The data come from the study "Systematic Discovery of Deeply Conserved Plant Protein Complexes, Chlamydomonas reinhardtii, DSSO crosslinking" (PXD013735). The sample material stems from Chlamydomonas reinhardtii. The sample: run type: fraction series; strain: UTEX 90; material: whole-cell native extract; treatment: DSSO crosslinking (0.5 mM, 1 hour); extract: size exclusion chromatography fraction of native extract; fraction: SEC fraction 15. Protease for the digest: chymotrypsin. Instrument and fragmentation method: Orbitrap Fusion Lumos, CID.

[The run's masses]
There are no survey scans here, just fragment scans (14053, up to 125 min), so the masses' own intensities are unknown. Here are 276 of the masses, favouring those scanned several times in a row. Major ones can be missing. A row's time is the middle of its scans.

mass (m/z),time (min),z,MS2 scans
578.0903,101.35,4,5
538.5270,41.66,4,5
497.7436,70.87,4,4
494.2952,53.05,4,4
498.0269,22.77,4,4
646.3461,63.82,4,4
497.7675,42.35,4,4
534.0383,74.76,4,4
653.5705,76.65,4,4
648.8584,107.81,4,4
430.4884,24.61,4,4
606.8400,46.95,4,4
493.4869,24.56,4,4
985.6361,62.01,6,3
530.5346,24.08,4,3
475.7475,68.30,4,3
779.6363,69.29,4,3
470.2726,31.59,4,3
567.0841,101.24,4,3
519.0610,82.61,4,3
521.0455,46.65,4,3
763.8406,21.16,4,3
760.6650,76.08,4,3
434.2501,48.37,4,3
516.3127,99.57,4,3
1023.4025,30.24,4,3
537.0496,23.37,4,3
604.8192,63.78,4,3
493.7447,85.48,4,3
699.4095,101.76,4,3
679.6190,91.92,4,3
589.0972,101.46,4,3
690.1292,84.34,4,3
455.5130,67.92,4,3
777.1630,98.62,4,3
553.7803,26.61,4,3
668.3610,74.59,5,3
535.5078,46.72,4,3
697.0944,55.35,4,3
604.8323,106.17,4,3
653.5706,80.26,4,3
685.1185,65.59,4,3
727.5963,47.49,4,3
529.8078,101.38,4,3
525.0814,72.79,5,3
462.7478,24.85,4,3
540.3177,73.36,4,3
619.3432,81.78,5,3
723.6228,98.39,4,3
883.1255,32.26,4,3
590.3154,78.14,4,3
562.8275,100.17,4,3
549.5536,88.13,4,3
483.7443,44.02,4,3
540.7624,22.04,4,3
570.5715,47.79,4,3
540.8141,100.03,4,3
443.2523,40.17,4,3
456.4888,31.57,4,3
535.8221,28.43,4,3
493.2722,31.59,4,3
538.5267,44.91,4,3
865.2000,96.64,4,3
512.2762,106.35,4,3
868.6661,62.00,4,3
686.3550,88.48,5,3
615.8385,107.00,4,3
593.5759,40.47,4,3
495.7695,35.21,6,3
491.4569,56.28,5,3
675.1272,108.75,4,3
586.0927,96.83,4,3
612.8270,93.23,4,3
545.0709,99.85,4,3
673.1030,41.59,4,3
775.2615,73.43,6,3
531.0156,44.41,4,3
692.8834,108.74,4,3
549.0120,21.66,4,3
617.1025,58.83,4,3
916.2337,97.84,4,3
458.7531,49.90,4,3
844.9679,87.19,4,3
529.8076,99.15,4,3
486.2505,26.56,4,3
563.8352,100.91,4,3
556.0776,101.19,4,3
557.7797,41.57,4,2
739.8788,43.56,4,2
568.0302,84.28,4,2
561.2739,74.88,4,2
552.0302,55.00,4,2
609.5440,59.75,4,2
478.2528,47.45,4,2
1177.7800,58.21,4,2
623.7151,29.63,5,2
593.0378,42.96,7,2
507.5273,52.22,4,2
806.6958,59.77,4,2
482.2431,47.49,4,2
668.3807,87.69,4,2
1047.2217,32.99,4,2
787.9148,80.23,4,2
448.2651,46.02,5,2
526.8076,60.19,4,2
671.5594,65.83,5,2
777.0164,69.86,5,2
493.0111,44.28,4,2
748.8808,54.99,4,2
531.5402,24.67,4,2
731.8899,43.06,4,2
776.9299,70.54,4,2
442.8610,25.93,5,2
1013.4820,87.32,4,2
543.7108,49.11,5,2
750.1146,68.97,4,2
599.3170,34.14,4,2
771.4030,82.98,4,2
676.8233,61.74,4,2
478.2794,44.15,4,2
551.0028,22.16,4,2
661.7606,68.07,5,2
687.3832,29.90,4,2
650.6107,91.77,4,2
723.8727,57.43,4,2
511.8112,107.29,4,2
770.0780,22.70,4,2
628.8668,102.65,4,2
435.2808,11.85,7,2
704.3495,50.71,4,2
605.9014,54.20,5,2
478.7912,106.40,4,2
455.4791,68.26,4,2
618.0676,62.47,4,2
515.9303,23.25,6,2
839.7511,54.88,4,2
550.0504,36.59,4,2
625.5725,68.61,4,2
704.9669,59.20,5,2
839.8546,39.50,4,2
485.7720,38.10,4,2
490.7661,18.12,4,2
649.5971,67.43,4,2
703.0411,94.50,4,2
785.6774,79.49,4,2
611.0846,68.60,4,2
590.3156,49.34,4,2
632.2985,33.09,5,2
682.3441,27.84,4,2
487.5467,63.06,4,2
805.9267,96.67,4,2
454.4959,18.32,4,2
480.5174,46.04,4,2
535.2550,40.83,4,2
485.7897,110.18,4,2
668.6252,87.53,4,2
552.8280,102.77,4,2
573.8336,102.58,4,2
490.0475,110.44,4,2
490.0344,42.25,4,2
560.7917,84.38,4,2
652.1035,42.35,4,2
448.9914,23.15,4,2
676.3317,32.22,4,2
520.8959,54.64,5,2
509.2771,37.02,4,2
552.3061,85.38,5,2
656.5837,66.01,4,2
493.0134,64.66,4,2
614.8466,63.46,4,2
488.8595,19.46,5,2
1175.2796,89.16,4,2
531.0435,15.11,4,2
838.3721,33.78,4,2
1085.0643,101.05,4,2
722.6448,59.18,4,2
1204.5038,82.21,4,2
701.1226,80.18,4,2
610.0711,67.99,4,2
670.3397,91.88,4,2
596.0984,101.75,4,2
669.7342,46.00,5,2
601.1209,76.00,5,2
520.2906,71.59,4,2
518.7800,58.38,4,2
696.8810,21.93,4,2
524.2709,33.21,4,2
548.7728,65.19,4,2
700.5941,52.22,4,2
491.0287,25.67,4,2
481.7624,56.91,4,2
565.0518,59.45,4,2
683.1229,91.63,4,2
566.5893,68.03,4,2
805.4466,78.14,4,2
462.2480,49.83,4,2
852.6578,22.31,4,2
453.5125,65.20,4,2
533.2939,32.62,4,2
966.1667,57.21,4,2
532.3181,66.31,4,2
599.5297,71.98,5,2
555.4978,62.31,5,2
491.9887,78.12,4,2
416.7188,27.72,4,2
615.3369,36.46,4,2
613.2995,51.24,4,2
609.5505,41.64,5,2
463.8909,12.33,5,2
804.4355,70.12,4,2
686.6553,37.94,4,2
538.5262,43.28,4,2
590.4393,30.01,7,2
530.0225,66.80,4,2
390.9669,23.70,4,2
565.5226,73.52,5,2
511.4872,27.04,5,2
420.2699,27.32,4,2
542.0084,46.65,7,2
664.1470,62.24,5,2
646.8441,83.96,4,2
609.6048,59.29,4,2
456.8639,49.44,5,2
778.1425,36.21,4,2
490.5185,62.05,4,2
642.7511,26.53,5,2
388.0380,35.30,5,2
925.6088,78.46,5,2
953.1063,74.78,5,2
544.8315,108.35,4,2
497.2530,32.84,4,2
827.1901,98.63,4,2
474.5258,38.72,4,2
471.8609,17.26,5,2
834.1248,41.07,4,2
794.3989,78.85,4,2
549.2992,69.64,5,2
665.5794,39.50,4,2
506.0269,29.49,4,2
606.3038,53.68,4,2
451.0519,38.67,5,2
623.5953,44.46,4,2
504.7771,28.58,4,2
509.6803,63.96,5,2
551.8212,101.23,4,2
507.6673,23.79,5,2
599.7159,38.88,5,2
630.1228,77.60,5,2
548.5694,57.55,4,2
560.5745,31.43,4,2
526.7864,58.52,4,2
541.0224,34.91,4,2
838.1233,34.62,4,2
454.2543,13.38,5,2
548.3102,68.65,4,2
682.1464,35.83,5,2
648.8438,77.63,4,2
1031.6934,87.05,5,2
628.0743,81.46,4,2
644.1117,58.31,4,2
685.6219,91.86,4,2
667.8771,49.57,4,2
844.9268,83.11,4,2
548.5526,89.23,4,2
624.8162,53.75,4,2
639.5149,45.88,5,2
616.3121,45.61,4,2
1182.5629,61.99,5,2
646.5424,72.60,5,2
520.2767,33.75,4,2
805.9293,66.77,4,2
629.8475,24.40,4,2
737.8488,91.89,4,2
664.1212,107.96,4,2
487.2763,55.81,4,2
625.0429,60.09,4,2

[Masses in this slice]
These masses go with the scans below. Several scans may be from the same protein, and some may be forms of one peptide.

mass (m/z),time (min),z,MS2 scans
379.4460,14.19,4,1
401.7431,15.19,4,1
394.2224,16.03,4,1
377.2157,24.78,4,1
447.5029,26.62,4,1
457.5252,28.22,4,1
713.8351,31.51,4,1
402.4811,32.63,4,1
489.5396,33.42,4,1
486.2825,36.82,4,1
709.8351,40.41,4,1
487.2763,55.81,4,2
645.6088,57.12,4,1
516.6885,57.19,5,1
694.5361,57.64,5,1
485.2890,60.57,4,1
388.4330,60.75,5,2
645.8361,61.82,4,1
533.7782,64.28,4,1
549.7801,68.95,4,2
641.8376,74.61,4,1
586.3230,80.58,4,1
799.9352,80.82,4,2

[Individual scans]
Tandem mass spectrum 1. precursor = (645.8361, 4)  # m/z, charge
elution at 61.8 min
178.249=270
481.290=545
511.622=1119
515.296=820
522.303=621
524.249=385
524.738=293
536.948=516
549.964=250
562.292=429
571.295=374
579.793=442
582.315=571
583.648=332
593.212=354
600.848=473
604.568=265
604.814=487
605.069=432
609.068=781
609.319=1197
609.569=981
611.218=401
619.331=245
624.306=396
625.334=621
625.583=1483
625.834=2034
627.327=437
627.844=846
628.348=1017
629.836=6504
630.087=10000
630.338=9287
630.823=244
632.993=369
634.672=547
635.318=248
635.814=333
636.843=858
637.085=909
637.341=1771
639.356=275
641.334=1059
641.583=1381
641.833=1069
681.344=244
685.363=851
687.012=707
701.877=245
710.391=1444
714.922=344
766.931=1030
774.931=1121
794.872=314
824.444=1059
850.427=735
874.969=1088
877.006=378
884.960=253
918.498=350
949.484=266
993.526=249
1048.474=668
Best hit: ALRESQM(+15.99)TDIQKQIREDVTRF
P(correct): 90%
From: Thylakoid membrane protein (CHLRE_16g665250v5, A8JF87)
Interpreted peaks: 511.62: y(12)^3 | 522.30: y(4) | 524.74: b(9)^2 | 549.96: y(13)^3 | 582.32: y(9)^2 | 583.65: y(14)^3 | 629.84: precursor-CH4SO^4 | 630.09: precursor-CH4SO^4 M+1 | 630.34: precursor-CH4SO^4 M+2 | 641.33: precursor-H2O^4 | 641.58: precursor-NH3^4 | 641.83: precursor-NH3^4 M+1 | 685.36: b(6) | 687.01: b(17)^3 | 701.88: y(11)-NH3^2 | 710.39: y(11)^2 | 766.93: y(12)^2 | 824.44: y(13)^2 | 874.97: y(14)^2 | 1048.47: b(9)

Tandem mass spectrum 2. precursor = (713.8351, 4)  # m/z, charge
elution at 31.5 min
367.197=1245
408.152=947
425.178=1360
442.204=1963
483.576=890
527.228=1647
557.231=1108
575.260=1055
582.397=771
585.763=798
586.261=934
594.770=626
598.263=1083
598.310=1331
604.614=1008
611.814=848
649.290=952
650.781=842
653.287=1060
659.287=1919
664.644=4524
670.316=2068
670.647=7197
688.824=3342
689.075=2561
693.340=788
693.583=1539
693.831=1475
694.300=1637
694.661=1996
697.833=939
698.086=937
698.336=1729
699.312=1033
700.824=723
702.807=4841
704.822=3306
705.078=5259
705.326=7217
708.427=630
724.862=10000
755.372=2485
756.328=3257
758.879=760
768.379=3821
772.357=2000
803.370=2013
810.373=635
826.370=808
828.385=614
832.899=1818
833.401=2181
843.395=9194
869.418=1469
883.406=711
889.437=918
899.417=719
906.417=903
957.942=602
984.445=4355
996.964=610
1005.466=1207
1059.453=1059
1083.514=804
Best hit: SVERDANAPTM(+15.99)ESPEPVHPSFEAPKN
P(correct): 90%
From: Low-CO2 inducible protein LCIB (LciB, Q75NZ2)
Interpreted peaks: 483.58: y(13)^3 | 585.76: b(11)-H2O^2 | 586.26: b(11)-NH3^2 | 594.77: b(11)^2 | 604.61: y(16)^3 | 611.81: y(11)^2 | 650.78: b(12)-NH3^2 | 659.29: b(12)^2 | 670.65: y(18)^3 | 697.83: precursor-CH4SO^4 | 698.09: precursor-CH4SO^4 M+1 | 698.34: precursor-CH4SO^4 M+2 | 702.81: b(13)^2 | 724.86: y(13)^2 | 768.38: y(14)^2 | 772.36: b(7) | 826.37: b(8)-NH3 | 832.90: y(15)^2 | 833.40: y(15)^2 M+1 | 843.40: b(8) | 889.44: y(8) | 906.42: y(16)^2 | 1005.47: y(18)^2

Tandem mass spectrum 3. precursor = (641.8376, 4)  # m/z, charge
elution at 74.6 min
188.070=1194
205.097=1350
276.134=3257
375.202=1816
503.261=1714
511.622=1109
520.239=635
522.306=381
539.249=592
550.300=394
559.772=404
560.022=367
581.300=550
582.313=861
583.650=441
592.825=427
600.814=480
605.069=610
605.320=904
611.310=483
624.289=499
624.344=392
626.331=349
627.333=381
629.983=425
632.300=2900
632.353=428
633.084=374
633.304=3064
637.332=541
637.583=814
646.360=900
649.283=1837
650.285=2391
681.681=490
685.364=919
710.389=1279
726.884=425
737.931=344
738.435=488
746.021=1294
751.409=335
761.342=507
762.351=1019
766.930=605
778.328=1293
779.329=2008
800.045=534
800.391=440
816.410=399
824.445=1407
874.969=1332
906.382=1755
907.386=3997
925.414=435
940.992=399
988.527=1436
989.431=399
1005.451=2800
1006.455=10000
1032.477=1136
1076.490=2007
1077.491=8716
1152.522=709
Compared with scan 1, this peptide measures about 15.99 Da lighter. Recurring here: scan 1's y(4), y(9)^2, y(11)^2, y(12)^2, y(12)^3, y(13)^2, y(14)^2 and y(14)^3. Shifted by that mass, divided by the ion's charge: scan 1's b(9) to 1032.48, b(17)^3 to 681.68.
Best hit: ALRESQMTDIQKQIREDVTRF
P(correct): 90%
From: Thylakoid membrane protein (CHLRE_16g665250v5, A8JF87)
Interpreted peaks: 511.62: y(12)^3 | 522.31: y(4) | 582.31: y(9)^2 | 583.65: y(14)^3 | 627.33: y(15)^3 | 637.33: y(5) | 637.58: precursor-NH3^4 | 646.36: y(10)^2 | 681.68: b(17)^3 | 685.36: b(6) | 710.39: y(11)^2 | 766.93: y(12)^2 | 816.41: b(7) | 824.45: y(13)^2 | 874.97: y(14)^2 | 1032.48: b(9)

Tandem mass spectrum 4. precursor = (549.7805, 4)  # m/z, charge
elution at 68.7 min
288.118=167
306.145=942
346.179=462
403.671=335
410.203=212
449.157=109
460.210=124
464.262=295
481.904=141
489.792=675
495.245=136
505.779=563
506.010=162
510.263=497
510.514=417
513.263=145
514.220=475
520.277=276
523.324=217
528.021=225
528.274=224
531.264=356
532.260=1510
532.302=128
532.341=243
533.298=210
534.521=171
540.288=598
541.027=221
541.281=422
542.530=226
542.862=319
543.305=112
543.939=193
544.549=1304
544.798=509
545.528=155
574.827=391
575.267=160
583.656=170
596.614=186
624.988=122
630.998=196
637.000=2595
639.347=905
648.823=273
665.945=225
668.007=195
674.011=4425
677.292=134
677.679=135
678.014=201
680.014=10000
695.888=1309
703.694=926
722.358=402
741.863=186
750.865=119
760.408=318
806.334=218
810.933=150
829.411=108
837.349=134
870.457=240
Best hit: SAEC(+57.02)KTELENVIAKRVSDF
P(correct): 99%
From: Golgi apparatus protein 1 (CHLRE_01g005050v5, A8JFZ2)
Interpreted peaks: 288.12: b(3) | 403.67: b(7)^2 | 460.21: b(8)^2 | 464.26: y(12)^3 | 510.26: y(17)^4 | 510.51: y(17)^4 M+1 | 528.02: y(18)^4 | 528.27: y(18)^4 M+1 | 545.53: precursor-NH3^4 | 574.83: y(10)^2 | 583.66: y(15)^3 | 637.00: y(16)^3 | 639.35: y(11)^2 | 677.29: b(6) | 677.68: b(18)^3 | 678.01: b(18)^3 M+1 | 680.01: y(17)^3 | 695.89: y(12)^2 | 703.69: y(18)^3 | 760.41: y(13)^2 | 806.33: b(7) | 810.93: y(14)^2

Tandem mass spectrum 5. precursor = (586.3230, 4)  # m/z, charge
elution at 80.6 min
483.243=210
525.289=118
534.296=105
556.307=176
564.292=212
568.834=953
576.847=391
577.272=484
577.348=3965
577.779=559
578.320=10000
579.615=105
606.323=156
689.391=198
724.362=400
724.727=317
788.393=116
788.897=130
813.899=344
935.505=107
Best hit: GIELIGAKLPSIDRAEDRELF
P(correct): 50%
From: Carbamoyl phosphate synthase arginine-specific large chain, chloroplastic (CHLRE_08g358580v5, A0A2K3DGA4), if the peptide is right
Interpreted peaks: 483.24: y(12)^3 | 606.32: y(16)^3 | 724.36: y(12)^2 | 724.73: y(19)^3

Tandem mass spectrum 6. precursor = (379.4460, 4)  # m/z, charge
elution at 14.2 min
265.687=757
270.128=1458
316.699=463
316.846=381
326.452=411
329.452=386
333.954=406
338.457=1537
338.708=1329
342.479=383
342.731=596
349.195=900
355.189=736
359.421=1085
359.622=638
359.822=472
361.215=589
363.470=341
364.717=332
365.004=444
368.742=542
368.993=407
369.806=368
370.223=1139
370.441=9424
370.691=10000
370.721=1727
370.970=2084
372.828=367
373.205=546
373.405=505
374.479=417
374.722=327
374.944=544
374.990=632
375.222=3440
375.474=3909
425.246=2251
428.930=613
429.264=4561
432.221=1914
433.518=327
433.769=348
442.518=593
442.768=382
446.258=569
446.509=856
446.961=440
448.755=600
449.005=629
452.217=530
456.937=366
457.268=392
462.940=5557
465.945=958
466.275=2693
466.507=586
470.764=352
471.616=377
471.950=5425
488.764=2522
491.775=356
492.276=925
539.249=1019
Best hit: unidentified

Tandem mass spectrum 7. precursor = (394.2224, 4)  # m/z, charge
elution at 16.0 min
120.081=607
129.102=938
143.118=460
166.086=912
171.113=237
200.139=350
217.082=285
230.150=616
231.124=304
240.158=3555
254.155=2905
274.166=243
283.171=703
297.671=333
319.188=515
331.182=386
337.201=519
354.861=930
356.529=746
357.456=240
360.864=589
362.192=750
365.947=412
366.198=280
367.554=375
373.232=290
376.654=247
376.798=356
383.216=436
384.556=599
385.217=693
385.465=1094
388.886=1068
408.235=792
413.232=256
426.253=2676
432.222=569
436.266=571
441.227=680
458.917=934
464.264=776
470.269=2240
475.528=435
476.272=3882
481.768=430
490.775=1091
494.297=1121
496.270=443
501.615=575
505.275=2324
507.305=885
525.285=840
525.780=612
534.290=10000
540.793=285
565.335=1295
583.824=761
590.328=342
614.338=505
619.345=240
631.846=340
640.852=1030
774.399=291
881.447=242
Best hit: AKHAVSEGTKAVTKF
P(correct): 99%
From: Histone H2B.3 (P54346) (or a close relative)
Interpreted peaks: 120.08: F immonium | 143.12: int(AV-CO) | 166.09: y(1) | 171.11: int(AV) | 200.14: b(2) | 217.08: int(SE) | 230.15: int(TK) | 254.16: b(5)^2 | 274.17: y(5)-H2O^2 | 283.17: y(5)^2 | 297.67: b(6)^2 | 319.19: b(3)-H2O | 337.20: b(3) | 356.53: y(10)^3 | 360.86: b(11)^3 | 362.19: b(7)^2 | 408.24: b(4) | 413.23: y(12)^3 | 426.25: y(8)^2 | 432.22: b(9)-H2O^2 | 436.27: int(KHAV) | 441.23: b(9)^2 | 458.92: y(13)^3 | 470.27: b(14)^3 | 481.77: y(9)-H2O^2 | 490.78: y(9)^2 | 494.30: y(4) | 496.27: b(10)-H2O^2 | 501.62: y(14)^3 | 505.28: b(10)^2 | 507.31: b(5) | 525.29: y(10)-H2O^2 | 525.78: y(10)-NH3^2 | 534.29: y(10)^2 | 540.79: b(11)^2 | 565.34: y(5) | 583.82: y(11)^2 | 590.33: b(12)^2 | 619.35: y(12)^2 | 631.85: b(13)-H2O^2 | 640.85: b(13)^2 | 881.45: b(9)

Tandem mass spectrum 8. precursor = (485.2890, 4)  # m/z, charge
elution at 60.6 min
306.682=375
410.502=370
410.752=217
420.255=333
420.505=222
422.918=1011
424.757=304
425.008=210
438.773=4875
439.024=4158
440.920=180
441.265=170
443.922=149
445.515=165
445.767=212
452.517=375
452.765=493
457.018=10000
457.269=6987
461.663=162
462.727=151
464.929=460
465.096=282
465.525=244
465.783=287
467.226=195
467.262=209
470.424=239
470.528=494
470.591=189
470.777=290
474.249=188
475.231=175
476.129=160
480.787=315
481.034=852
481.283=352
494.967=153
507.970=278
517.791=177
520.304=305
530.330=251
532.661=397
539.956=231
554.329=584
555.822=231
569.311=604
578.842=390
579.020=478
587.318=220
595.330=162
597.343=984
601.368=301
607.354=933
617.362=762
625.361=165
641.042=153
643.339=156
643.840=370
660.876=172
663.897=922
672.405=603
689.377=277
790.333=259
Best hit: ADRLRIGGSLARAAIREL
P(correct): 99%
From: 40S ribosomal protein S25 (CHLRE_08g382500v5, A8IZ36)
Interpreted peaks: 306.68: b(5)^2 | 422.92: b(12)^3 | 438.77: y(16)^4 | 439.02: y(16)^4 M+1 | 441.27: y(8)-H2O^2 | 480.79: precursor-H2O^4 | 481.03: precursor-NH3^4 | 481.28: precursor-NH3^4 M+1 | 494.97: y(14)^3 | 507.97: b(15)^3 | 520.30: b(10)^2 | 530.33: y(4) | 532.66: y(15)^3 | 555.82: b(11)^2 | 578.84: y(11)^2 | 595.33: b(5)-NH3 | 601.37: y(5) | 607.35: y(12)^2 | 625.36: b(12)-NH3^2 | 660.88: b(13)-NH3^2 | 663.90: y(13)^2 | 672.41: y(6)

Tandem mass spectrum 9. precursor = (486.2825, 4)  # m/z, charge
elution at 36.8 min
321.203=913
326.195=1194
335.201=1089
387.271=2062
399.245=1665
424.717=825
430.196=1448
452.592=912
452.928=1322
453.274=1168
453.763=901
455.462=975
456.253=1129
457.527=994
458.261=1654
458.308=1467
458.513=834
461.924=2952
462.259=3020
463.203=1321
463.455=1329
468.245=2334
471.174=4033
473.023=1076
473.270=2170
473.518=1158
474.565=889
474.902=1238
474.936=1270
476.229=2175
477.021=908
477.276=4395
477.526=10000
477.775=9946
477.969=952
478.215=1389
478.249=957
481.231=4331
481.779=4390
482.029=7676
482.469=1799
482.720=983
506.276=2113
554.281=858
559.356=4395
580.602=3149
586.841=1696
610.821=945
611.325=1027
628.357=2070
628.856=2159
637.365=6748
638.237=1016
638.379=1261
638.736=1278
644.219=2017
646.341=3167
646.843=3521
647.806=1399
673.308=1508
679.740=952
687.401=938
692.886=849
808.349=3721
Best hit: N(+0.98)KKPTVTSREIQTAVRL
P(correct): 85%
From: Histone H2B.3 (P54346) (or a close relative)
Interpreted peaks: 326.20: b(6)-H2O^2 | 335.20: b(6)^2 | 387.27: y(3) | 457.53: y(16)^4 | 458.31: y(4) | 461.92: b(12)^3 | 462.26: b(12)^3 M+1 | 481.78: precursor-H2O^4 | 482.03: precursor-NH3^4 | 559.36: y(5) | 586.84: y(10)^2 | 628.36: b(11)^2 | 628.86: y(11)-NH3^2 | 637.37: y(11)^2

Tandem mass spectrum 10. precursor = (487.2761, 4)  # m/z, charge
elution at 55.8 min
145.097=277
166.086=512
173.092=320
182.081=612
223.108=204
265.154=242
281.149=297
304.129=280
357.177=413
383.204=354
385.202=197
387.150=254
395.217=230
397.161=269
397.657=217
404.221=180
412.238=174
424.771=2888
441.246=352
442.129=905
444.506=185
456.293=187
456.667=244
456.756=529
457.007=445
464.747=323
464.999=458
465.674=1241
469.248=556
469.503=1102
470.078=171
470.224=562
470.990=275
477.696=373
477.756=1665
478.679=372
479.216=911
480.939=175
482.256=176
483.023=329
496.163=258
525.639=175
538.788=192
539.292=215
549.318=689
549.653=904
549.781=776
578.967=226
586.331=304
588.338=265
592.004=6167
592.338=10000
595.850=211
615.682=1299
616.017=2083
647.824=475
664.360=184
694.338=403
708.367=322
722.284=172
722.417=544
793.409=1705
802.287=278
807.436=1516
Best hit: TAQARDINLDIKRVVAY
P(correct): 90%
From: valine--tRNA ligase (CHLRE_12g537100v5, A0A2K3D577)
Interpreted peaks: 145.10: a(2) | 173.09: b(2) | 182.08: y(1) | 412.24: y(14)^4 | 424.77: y(7)^2 | 483.02: precursor-NH3^4 | 525.64: y(13)^3 | 549.32: y(14)^3 | 549.65: y(14)^3 M+1 | 549.78: b(10)^2 | 592.00: y(15)^3 | 592.34: y(15)^3 M+1 | 595.85: y(10)^2 | 615.68: y(16)^3 | 616.02: y(16)^3 M+1

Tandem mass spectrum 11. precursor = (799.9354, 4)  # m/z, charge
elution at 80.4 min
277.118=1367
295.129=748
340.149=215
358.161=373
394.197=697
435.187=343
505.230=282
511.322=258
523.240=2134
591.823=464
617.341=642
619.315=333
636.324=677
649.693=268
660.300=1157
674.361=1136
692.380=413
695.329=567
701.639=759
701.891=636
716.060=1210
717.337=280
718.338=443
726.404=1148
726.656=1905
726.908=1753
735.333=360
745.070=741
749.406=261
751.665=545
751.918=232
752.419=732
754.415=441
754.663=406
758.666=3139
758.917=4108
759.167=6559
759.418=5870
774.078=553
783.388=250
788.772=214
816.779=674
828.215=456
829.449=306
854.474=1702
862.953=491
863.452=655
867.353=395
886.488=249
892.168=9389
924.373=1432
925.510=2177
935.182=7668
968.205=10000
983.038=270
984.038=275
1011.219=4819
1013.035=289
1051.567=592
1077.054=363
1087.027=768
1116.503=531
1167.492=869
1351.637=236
Best hit: IDIRAIREKEASGVPDVPGAASSKLLEVEF
P(correct): 90%
From: Calcium sensing receptor (CaS, Q75T33)
Interpreted peaks: 277.12: y(2)-H2O | 295.13: y(2) | 340.15: int(EVE-H2O) | 358.16: int(EVE) | 394.20: y(3) | 505.23: y(4)-H2O | 523.24: y(4) | 617.34: b(17)^3 | 636.32: y(5) | 649.69: b(18)^3 | 674.36: y(13)^2 | 692.38: b(20)^3 | 716.06: b(21)^3 | 745.07: b(22)^3 | 749.41: y(6) | 774.08: b(23)^3 | 816.78: b(24)^3 | 854.47: b(25)^3 | 892.17: b(26)^3 | 925.51: b(17)^2 | 935.18: b(27)^3 | 968.21: b(28)^3 | 1011.22: b(29)^3 | 1051.57: y(9)

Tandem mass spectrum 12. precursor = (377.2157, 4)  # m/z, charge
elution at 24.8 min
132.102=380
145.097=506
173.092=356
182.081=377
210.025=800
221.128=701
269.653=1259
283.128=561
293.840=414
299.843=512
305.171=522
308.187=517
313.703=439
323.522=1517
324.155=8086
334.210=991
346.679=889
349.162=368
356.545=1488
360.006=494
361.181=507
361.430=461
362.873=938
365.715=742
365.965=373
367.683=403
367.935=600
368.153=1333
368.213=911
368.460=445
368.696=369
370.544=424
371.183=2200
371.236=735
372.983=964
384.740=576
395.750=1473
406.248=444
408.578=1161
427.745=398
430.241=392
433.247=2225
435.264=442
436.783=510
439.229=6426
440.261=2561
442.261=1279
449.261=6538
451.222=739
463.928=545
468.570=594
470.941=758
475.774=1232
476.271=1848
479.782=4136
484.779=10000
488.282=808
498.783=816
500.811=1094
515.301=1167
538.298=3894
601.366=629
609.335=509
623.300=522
Best hit: KLRIQEEAVRTY
P(correct): 99%
From: Eukaryotic translation initiation factor 3 subunit C (CHLRE_04g217550v5, A0A2K3DTD5)
Interpreted peaks: 182.08: y(1) | 269.65: y(4)^2 | 283.13: y(2) | 299.84: b(7)^3 | 305.17: y(5)^2 | 323.52: b(8)^3 | 356.55: b(9)^3 | 361.18: y(6)-NH3^2 | 384.74: b(6)^2 | 408.58: b(10)^3 | 439.23: y(3) | 442.26: b(11)^3 | 449.26: b(7)^2 | 475.77: b(8)-H2O^2 | 476.27: b(8)-NH3^2 | 484.78: b(8)^2 | 538.30: y(4) | 609.34: y(5)

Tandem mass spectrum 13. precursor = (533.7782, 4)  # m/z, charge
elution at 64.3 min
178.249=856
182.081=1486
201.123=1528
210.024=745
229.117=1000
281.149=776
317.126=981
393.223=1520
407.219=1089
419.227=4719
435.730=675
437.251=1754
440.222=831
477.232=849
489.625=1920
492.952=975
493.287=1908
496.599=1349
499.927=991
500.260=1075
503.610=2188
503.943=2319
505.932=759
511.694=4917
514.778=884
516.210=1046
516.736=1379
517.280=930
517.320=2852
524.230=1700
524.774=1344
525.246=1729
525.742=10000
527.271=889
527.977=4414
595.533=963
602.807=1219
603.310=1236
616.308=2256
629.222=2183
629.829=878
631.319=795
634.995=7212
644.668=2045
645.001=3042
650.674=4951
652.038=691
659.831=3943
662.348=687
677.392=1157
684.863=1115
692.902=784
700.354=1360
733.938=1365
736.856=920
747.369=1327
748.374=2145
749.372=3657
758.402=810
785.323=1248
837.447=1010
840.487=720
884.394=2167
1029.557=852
Best hit: DILKDDLGGPRSTFPHTVY picked at isotope +1
P(correct): 99%
From: Glutamate-rich WD repeat-containing protein 1 (CHLRE_17g724850v5, A0A2K3CQJ9)
Interpreted peaks: 182.08: y(1) | 201.12: a(2) | 229.12: b(2) | 281.15: y(2) | 407.22: b(7)^2 | 435.73: b(8)^2 | 440.22: y(12)^3 | 505.93: b(14)^3 | 602.81: y(10)^2 | 603.31: y(10)^2 M+1 | 616.31: y(5) | 631.32: y(11)^2 | 635.00: y(17)^3 | 650.67: b(18)^3 | 659.83: y(12)^2 | 684.86: b(13)^2 | 700.35: b(6) | 758.40: b(14)^2

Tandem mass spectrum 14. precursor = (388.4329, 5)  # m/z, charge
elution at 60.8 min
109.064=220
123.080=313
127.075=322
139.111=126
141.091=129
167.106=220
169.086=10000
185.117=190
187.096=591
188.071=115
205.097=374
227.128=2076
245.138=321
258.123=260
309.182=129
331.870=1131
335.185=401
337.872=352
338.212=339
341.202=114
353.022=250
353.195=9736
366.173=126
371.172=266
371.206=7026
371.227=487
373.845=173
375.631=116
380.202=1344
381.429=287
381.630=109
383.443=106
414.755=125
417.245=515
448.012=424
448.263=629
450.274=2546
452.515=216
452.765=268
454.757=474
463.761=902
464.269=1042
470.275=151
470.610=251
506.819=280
Best hit: ADRLRIGGSLARAAIREL
P(correct): 90%
From: 40S ribosomal protein S25 (CHLRE_08g382500v5, A8IZ36)
Interpreted peaks: 338.21: y(9)^3 | 414.76: y(7)^2 | 417.25: y(3) | 450.27: y(8)^2 | 454.76: b(9)-H2O^2 | 463.76: b(9)^2 | 470.28: b(14)^3 | 470.61: b(14)^3 M+1 | 506.82: y(9)^2

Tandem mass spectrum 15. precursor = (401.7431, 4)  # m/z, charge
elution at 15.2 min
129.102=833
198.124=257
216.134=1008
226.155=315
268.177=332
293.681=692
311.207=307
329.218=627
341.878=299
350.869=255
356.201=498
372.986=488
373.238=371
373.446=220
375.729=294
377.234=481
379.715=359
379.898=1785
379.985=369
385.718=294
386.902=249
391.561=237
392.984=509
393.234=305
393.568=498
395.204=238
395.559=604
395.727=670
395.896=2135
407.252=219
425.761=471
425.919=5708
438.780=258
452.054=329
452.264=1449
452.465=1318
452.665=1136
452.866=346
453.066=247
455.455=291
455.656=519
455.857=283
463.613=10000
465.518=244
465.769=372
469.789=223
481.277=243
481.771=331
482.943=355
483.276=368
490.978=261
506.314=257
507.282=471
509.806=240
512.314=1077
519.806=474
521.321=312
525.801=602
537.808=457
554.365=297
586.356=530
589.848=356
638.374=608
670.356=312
Best hit: SKIPKAQPPAPKKVD
P(correct): 99%
From: Reticulon-like protein (CHLRE_06g308950v5, A0A2K3DRI8)
Interpreted peaks: 198.12: b(2)-H2O | 216.13: b(2) | 226.16: int(PK) | 293.68: y(5)^2 | 311.21: b(3)-H2O | 329.22: b(3) | 350.87: y(10)^3 | 377.23: b(7)^2 | 379.99: y(14)^4 | 393.57: y(11)^3 | 425.76: b(8)^2 | 425.92: y(12)^3 | 463.61: y(13)^3 | 465.77: b(9)-NH3^2 | 481.28: y(9)-H2O^2 | 481.77: y(9)-NH3^2 | 490.98: b(14)^3 | 506.31: y(14)^3 | 509.81: b(10)^2 | 525.80: y(10)^2 | 554.37: b(5) | 586.36: y(5) | 589.85: y(11)^2 | 638.37: y(12)^2

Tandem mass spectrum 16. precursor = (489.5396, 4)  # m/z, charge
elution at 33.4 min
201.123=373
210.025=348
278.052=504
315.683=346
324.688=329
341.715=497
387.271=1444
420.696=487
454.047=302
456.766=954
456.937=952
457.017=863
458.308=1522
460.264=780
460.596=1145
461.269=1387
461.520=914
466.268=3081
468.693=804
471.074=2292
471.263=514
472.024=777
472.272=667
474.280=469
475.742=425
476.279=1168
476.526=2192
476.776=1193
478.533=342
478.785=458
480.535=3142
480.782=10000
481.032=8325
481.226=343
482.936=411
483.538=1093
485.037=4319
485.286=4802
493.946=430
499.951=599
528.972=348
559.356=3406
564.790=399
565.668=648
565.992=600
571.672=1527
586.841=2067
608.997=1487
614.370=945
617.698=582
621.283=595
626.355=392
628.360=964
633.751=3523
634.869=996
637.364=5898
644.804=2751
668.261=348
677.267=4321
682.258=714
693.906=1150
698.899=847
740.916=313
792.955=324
Best hit: NKKPTLTSREIQTAVRL
P(correct): 99%
From: a variant or close relative of Histone H2B.3 (P54346)
Interpreted peaks: 341.72: b(6)^2 | 387.27: y(3) | 458.31: y(4) | 466.27: b(12)^3 | 485.04: precursor-H2O^4 | 485.29: precursor-NH3^4 | 499.95: b(13)^3 | 528.97: y(14)^3 | 559.36: y(5) | 571.67: y(15)^3 | 586.84: y(10)^2 | 614.37: y(16)^3 | 626.36: b(11)-NH3^2 | 628.36: y(11)-H2O^2 | 634.87: b(11)^2 | 637.36: y(11)^2 | 693.91: y(12)^2 | 698.90: b(12)^2 | 740.92: b(13)-NH3^2 | 792.96: y(14)^2

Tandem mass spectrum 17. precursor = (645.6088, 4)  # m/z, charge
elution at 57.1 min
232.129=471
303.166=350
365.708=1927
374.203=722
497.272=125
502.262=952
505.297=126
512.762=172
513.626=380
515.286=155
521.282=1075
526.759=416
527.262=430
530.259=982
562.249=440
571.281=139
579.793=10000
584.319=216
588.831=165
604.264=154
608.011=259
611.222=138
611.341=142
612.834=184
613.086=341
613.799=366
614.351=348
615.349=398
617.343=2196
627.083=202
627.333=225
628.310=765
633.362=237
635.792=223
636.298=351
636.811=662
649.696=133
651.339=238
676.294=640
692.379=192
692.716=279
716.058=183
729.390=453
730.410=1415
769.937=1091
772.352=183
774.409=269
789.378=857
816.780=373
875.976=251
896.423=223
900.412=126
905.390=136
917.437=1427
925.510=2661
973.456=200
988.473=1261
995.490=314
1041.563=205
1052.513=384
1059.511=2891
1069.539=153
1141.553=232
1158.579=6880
Relative to scan 11, the neutral mass is about 617.31 Da lighter. Shared peaks include that scan's b(17)^2, b(17)^3, b(18)^3, b(20)^3, b(21)^3 and b(24)^3. Shifted by that mass, divided by the ion's charge: that scan's y(13)^2 to 365.71 (y(8)^2 here).
Best hit: IDIRAIREKEASGVPDVPGAASSKL
P(correct): 90%
From: Calcium sensing receptor (CaS, Q75T33)
Interpreted peaks: 303.17: int(SSK) | 365.71: y(8)^2 | 374.20: int(ASSK) | 505.30: y(5) | 513.63: b(14)^3 | 521.28: y(11)^2 | 584.32: b(16)^3 | 615.35: y(7)-H2O | 617.34: b(17)^3 | 633.36: y(7) | 649.70: b(18)^3 | 692.38: b(20)^3 | 692.72: b(20)^3 M+1 | 716.06: b(21)^3 | 730.41: y(8) | 769.94: b(14)^2 | 816.78: b(24)^3 | 875.98: b(16)^2 | 925.51: b(17)^2 | 1041.56: y(11)

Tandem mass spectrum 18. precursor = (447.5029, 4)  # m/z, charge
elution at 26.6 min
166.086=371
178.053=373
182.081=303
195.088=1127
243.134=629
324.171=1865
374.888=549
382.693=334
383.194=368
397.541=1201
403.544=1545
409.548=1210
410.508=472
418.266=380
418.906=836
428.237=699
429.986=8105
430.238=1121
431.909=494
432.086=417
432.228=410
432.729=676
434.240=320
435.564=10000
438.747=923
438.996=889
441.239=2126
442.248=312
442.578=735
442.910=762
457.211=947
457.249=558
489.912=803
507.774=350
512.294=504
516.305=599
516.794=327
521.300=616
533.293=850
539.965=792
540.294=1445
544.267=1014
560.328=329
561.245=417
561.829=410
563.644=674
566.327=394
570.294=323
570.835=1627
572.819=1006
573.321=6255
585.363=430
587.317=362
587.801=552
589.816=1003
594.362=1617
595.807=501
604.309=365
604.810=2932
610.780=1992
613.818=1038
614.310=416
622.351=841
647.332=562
Best hit: EKVGKEGVITVNDGKTL
P(correct): 70%
From: Mitochondrial chaperonin 60 (cpn60C, I2FKQ9), if the peptide is right
Interpreted peaks: 324.17: y(6)^2 | 418.27: y(4) | 418.91: b(12)^3 | 457.25: b(13)^3 | 512.29: b(10)-H2O^2 | 521.30: b(10)^2 | 533.29: y(5) | 561.83: b(11)-H2O^2 | 570.84: b(11)^2 | 647.33: y(6)

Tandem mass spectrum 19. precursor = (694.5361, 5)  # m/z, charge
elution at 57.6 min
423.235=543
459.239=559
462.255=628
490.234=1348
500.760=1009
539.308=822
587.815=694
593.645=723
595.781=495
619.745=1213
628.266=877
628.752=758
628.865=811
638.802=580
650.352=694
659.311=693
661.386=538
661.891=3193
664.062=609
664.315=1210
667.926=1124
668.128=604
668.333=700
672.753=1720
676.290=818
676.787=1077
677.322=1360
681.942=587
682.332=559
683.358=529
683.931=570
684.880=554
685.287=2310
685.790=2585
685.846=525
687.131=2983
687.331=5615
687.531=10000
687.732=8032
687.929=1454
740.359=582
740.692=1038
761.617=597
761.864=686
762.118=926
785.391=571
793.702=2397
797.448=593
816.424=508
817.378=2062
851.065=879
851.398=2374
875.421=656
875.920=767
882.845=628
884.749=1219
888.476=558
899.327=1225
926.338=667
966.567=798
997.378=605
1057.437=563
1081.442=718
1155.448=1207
Best hit: DYKPGAALTTAC(+57.02)DDDVEAQC(+57.02)PRGVRSRAGAIF picked at isotope +1
P(correct): 60%
From: Golgi apparatus protein 1 (CHLRE_01g005050v5, A8JFZ2), if the peptide is right
Interpreted peaks: 459.24: b(9)^2 | 500.76: b(10)-H2O^2 | 740.36: y(20)^3 | 740.69: y(20)^3 M+1 | 793.70: y(21)^3 | 816.42: b(8) | 817.38: y(22)^3 | 851.07: y(23)^3 | 851.40: y(23)^3 M+1 | 884.75: y(24)^3

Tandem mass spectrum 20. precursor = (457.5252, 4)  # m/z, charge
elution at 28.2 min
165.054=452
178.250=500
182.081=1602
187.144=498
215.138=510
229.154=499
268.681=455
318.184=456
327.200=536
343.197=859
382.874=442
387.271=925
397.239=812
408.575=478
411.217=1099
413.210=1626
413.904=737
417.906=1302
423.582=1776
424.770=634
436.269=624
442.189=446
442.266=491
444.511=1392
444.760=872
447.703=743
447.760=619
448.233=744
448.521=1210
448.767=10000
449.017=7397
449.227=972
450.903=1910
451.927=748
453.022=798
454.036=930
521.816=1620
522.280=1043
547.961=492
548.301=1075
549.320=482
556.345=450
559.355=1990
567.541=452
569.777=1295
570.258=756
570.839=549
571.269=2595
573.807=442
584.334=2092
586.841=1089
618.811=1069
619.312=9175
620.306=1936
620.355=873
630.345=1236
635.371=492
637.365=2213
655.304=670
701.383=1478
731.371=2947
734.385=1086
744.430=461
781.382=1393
Compared with scan 9, the neutral mass is about 115.03 Da lighter. The peaks in common include that scan's y(3), y(5), y(10)^2 and y(11)^2. Moved by the same mass, divided by the ion's charge: that scan's b(11)^2 to 570.84 (b(10)^2 here), b(12)^3 to 423.58 (b(11)^3 here).
Best hit: KKPTVTSREIQTAVRL
P(correct): 90%
From: Histone H2B.3 (P54346) (or a close relative)
Interpreted peaks: 268.68: b(5)-H2O^2 | 343.20: b(9)^3 | 387.27: y(3) | 423.58: b(11)^3 | 453.02: precursor-H2O^4 | 559.36: y(5) | 570.84: b(10)^2 | 586.84: y(10)^2 | 637.37: y(11)^2

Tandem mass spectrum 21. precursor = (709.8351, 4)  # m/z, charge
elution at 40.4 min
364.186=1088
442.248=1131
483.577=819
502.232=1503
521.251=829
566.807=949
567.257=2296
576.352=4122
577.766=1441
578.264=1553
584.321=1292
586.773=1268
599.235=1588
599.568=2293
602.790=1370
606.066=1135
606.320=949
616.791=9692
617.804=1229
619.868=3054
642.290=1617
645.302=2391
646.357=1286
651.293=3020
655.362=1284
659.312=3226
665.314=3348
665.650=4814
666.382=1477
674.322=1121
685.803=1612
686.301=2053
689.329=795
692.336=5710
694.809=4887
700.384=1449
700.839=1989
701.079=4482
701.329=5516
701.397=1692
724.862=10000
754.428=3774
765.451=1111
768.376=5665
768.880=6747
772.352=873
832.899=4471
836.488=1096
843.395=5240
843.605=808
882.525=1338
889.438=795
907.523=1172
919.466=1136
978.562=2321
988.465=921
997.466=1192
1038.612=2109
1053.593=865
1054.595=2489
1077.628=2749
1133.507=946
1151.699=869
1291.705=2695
Compared with scan 2, the neutral mass is about 16.00 Da lighter. Recurring here: scan 2's b(7), b(8), y(8), y(13)^2, y(13)^3, y(14)^2 and y(15)^2. Moved by the same mass, divided by the ion's charge: scan 2's b(11)^2 to 586.77, b(12)^2 to 651.29, b(13)^2 to 694.81, y(18)^2 to 997.47, y(18)^3 to 665.31.
Best hit: SVERDANAPTMESPEPVHPSFEAPKN
P(correct): 90%
From: Low-CO2 inducible protein LCIB (LciB, Q75NZ2)
Interpreted peaks: 483.58: y(13)^3 | 521.25: b(10)^2 | 577.77: b(11)-H2O^2 | 578.26: b(11)-H2O^2 M+1 | 586.77: b(11)^2 | 642.29: b(12)-H2O^2 | 651.29: b(12)^2 | 665.31: y(18)^3 | 665.65: y(18)^3 M+1 | 685.80: b(13)-H2O^2 | 686.30: b(13)-NH3^2 | 694.81: b(13)^2 | 724.86: y(13)^2 | 768.38: y(14)^2 | 768.88: y(14)^2 M+1 | 772.35: b(7) | 832.90: y(15)^2 | 843.40: b(8) | 889.44: y(8) | 988.47: y(18)-H2O^2 | 997.47: y(18)^2

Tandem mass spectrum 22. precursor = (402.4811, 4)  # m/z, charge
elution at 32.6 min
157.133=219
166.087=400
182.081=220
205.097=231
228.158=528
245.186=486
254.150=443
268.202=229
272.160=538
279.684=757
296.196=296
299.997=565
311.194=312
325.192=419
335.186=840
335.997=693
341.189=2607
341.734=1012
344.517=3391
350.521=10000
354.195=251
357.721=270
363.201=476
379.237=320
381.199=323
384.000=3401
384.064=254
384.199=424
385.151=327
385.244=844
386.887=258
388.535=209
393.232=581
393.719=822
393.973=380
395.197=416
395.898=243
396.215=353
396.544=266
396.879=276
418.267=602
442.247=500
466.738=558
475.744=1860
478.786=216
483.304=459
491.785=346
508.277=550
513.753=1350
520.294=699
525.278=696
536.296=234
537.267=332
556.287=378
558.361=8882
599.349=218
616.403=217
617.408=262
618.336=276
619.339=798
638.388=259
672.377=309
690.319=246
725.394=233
Best hit: ARHNEIQTVNIKAL
P(correct): 45%
From: Coatomer subunit beta' (CHLRE_02g118500v5, A8JGS8), if the peptide is right
Interpreted peaks: 279.68: y(5)^2 | 350.52: b(9)^3 | 388.54: b(10)^3 | 466.74: b(8)-H2O^2 | 475.74: b(8)^2 | 525.28: b(9)^2 | 558.36: y(5)

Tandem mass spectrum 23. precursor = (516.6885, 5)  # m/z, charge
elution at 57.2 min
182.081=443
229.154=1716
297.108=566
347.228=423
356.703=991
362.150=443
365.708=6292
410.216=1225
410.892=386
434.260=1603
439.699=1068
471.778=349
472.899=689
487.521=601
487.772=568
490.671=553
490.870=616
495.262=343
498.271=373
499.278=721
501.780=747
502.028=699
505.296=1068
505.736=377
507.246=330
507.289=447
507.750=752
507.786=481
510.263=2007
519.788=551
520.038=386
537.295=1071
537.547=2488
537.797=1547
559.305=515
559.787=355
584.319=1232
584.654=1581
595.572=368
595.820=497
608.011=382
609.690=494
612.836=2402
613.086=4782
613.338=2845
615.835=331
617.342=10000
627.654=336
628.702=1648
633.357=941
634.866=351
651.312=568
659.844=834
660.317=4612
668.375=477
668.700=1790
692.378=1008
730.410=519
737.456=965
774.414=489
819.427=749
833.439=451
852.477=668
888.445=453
The same neutral mass as scan 17, in a different charge state and at about the same time. Recurring here: scan 17's b(16)^3, b(17)^3, b(20)^3, y(5), y(7), y(8) and y(8)^2.
Best hit: IDIRAIREKEASGVPDVPGAASSKL
P(correct): 90%
From: Calcium sensing receptor (CaS, Q75T33)
Interpreted peaks: 347.23: y(3) | 356.70: y(8)-H2O^2 | 365.71: y(8)^2 | 434.26: y(4) | 505.30: y(5) | 559.31: y(6)-NH3 | 584.32: b(16)^3 | 584.65: b(16)^3 M+1 | 617.34: b(17)^3 | 633.36: y(7) | 668.70: b(19)^3 | 692.38: b(20)^3 | 730.41: y(8)

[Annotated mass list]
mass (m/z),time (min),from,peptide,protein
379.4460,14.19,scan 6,not assigned,-
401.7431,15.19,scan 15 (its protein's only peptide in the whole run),SKIPKAQPPAPKKVD,Reticulon-like protein (A0A2K3DRI8) (rests on one peptide)
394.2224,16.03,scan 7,AKHAVSEGTKAVTKF,Histone H2B.3 (P54346) (or a close relative)
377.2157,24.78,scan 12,KLRIQEEAVRTY,Eukaryotic translation initiation factor 3 subunit C (A0A2K3DTD5)
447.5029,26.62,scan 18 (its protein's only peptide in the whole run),EKVGKEGVITVNDGKTL (uncertain),"cpn60C, if the peptide is right (rests on one peptide)"
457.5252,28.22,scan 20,KKPTVTSREIQTAVRL,Histone H2B.3 (P54346) (or a close relative)
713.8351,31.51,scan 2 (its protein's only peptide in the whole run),SVERDANAPTM(+15.99)ESPEPVHPSFEAPKN,LciB (rests on one peptide)
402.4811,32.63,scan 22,ARHNEIQTVNIKAL (only a guess),"Coatomer subunit beta' (A8JGS8), if the peptide is right"
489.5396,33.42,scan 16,NKKPTLTSREIQTAVRL,a variant or close relative of Histone H2B.3 (P54346)
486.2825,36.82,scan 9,N(+0.98)KKPTVTSREIQTAVRL,Histone H2B.3 (P54346) (or a close relative)
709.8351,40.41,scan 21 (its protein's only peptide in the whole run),SVERDANAPTMESPEPVHPSFEAPKN,LciB (rests on one peptide)
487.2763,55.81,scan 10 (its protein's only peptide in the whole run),TAQARDINLDIKRVVAY,valine--tRNA ligase (A0A2K3D577) (rests on one peptide)
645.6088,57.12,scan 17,IDIRAIREKEASGVPDVPGAASSKL,CaS
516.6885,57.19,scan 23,IDIRAIREKEASGVPDVPGAASSKL,CaS
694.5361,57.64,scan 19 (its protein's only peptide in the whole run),DYKPGAALTTAC(+57.02)DDDVEAQC(+57.02)PRGVRSRAGAIF picked at isotope +1 (uncertain),"Golgi apparatus protein 1 (A8JFZ2), if the peptide is right (rests on one peptide)"
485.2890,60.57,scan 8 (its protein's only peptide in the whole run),ADRLRIGGSLARAAIREL,40S ribosomal protein S25 (A8IZ36) (rests on one peptide)
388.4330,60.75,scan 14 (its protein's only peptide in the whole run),ADRLRIGGSLARAAIREL,40S ribosomal protein S25 (A8IZ36) (rests on one peptide)
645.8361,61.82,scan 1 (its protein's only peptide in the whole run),ALRESQM(+15.99)TDIQKQIREDVTRF,Thylakoid membrane protein (A8JF87) (rests on one peptide)
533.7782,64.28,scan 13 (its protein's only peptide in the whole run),DILKDDLGGPRSTFPHTVY picked at isotope +1,Glutamate-rich WD repeat-containing protein 1 (A0A2K3CQJ9) (rests on one peptide)
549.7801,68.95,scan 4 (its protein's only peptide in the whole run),SAEC(+57.02)KTELENVIAKRVSDF,Golgi apparatus protein 1 (A8JFZ2) (rests on one peptide)
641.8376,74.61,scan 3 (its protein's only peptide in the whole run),ALRESQMTDIQKQIREDVTRF,Thylakoid membrane protein (A8JF87) (rests on one peptide)
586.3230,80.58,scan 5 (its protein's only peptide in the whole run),GIELIGAKLPSIDRAEDRELF (only a guess),"Carbamoyl phosphate synthase arginine-specific large chain, chloroplastic (A0A2K3DGA4), if the peptide is right (rests on one peptide)"
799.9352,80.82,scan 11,IDIRAIREKEASGVPDVPGAASSKLLEVEF,CaS

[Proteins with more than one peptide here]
- Scans 7, 9, 16 and 20: 4 peptides of Histone H2B.3 (P54346) or of its close relatives.
- Scans 11, 17 and 23: 2 peptides of Calcium sensing receptor (CaS, Q75T33). These scans cover residues 234-263 of its 378 residues.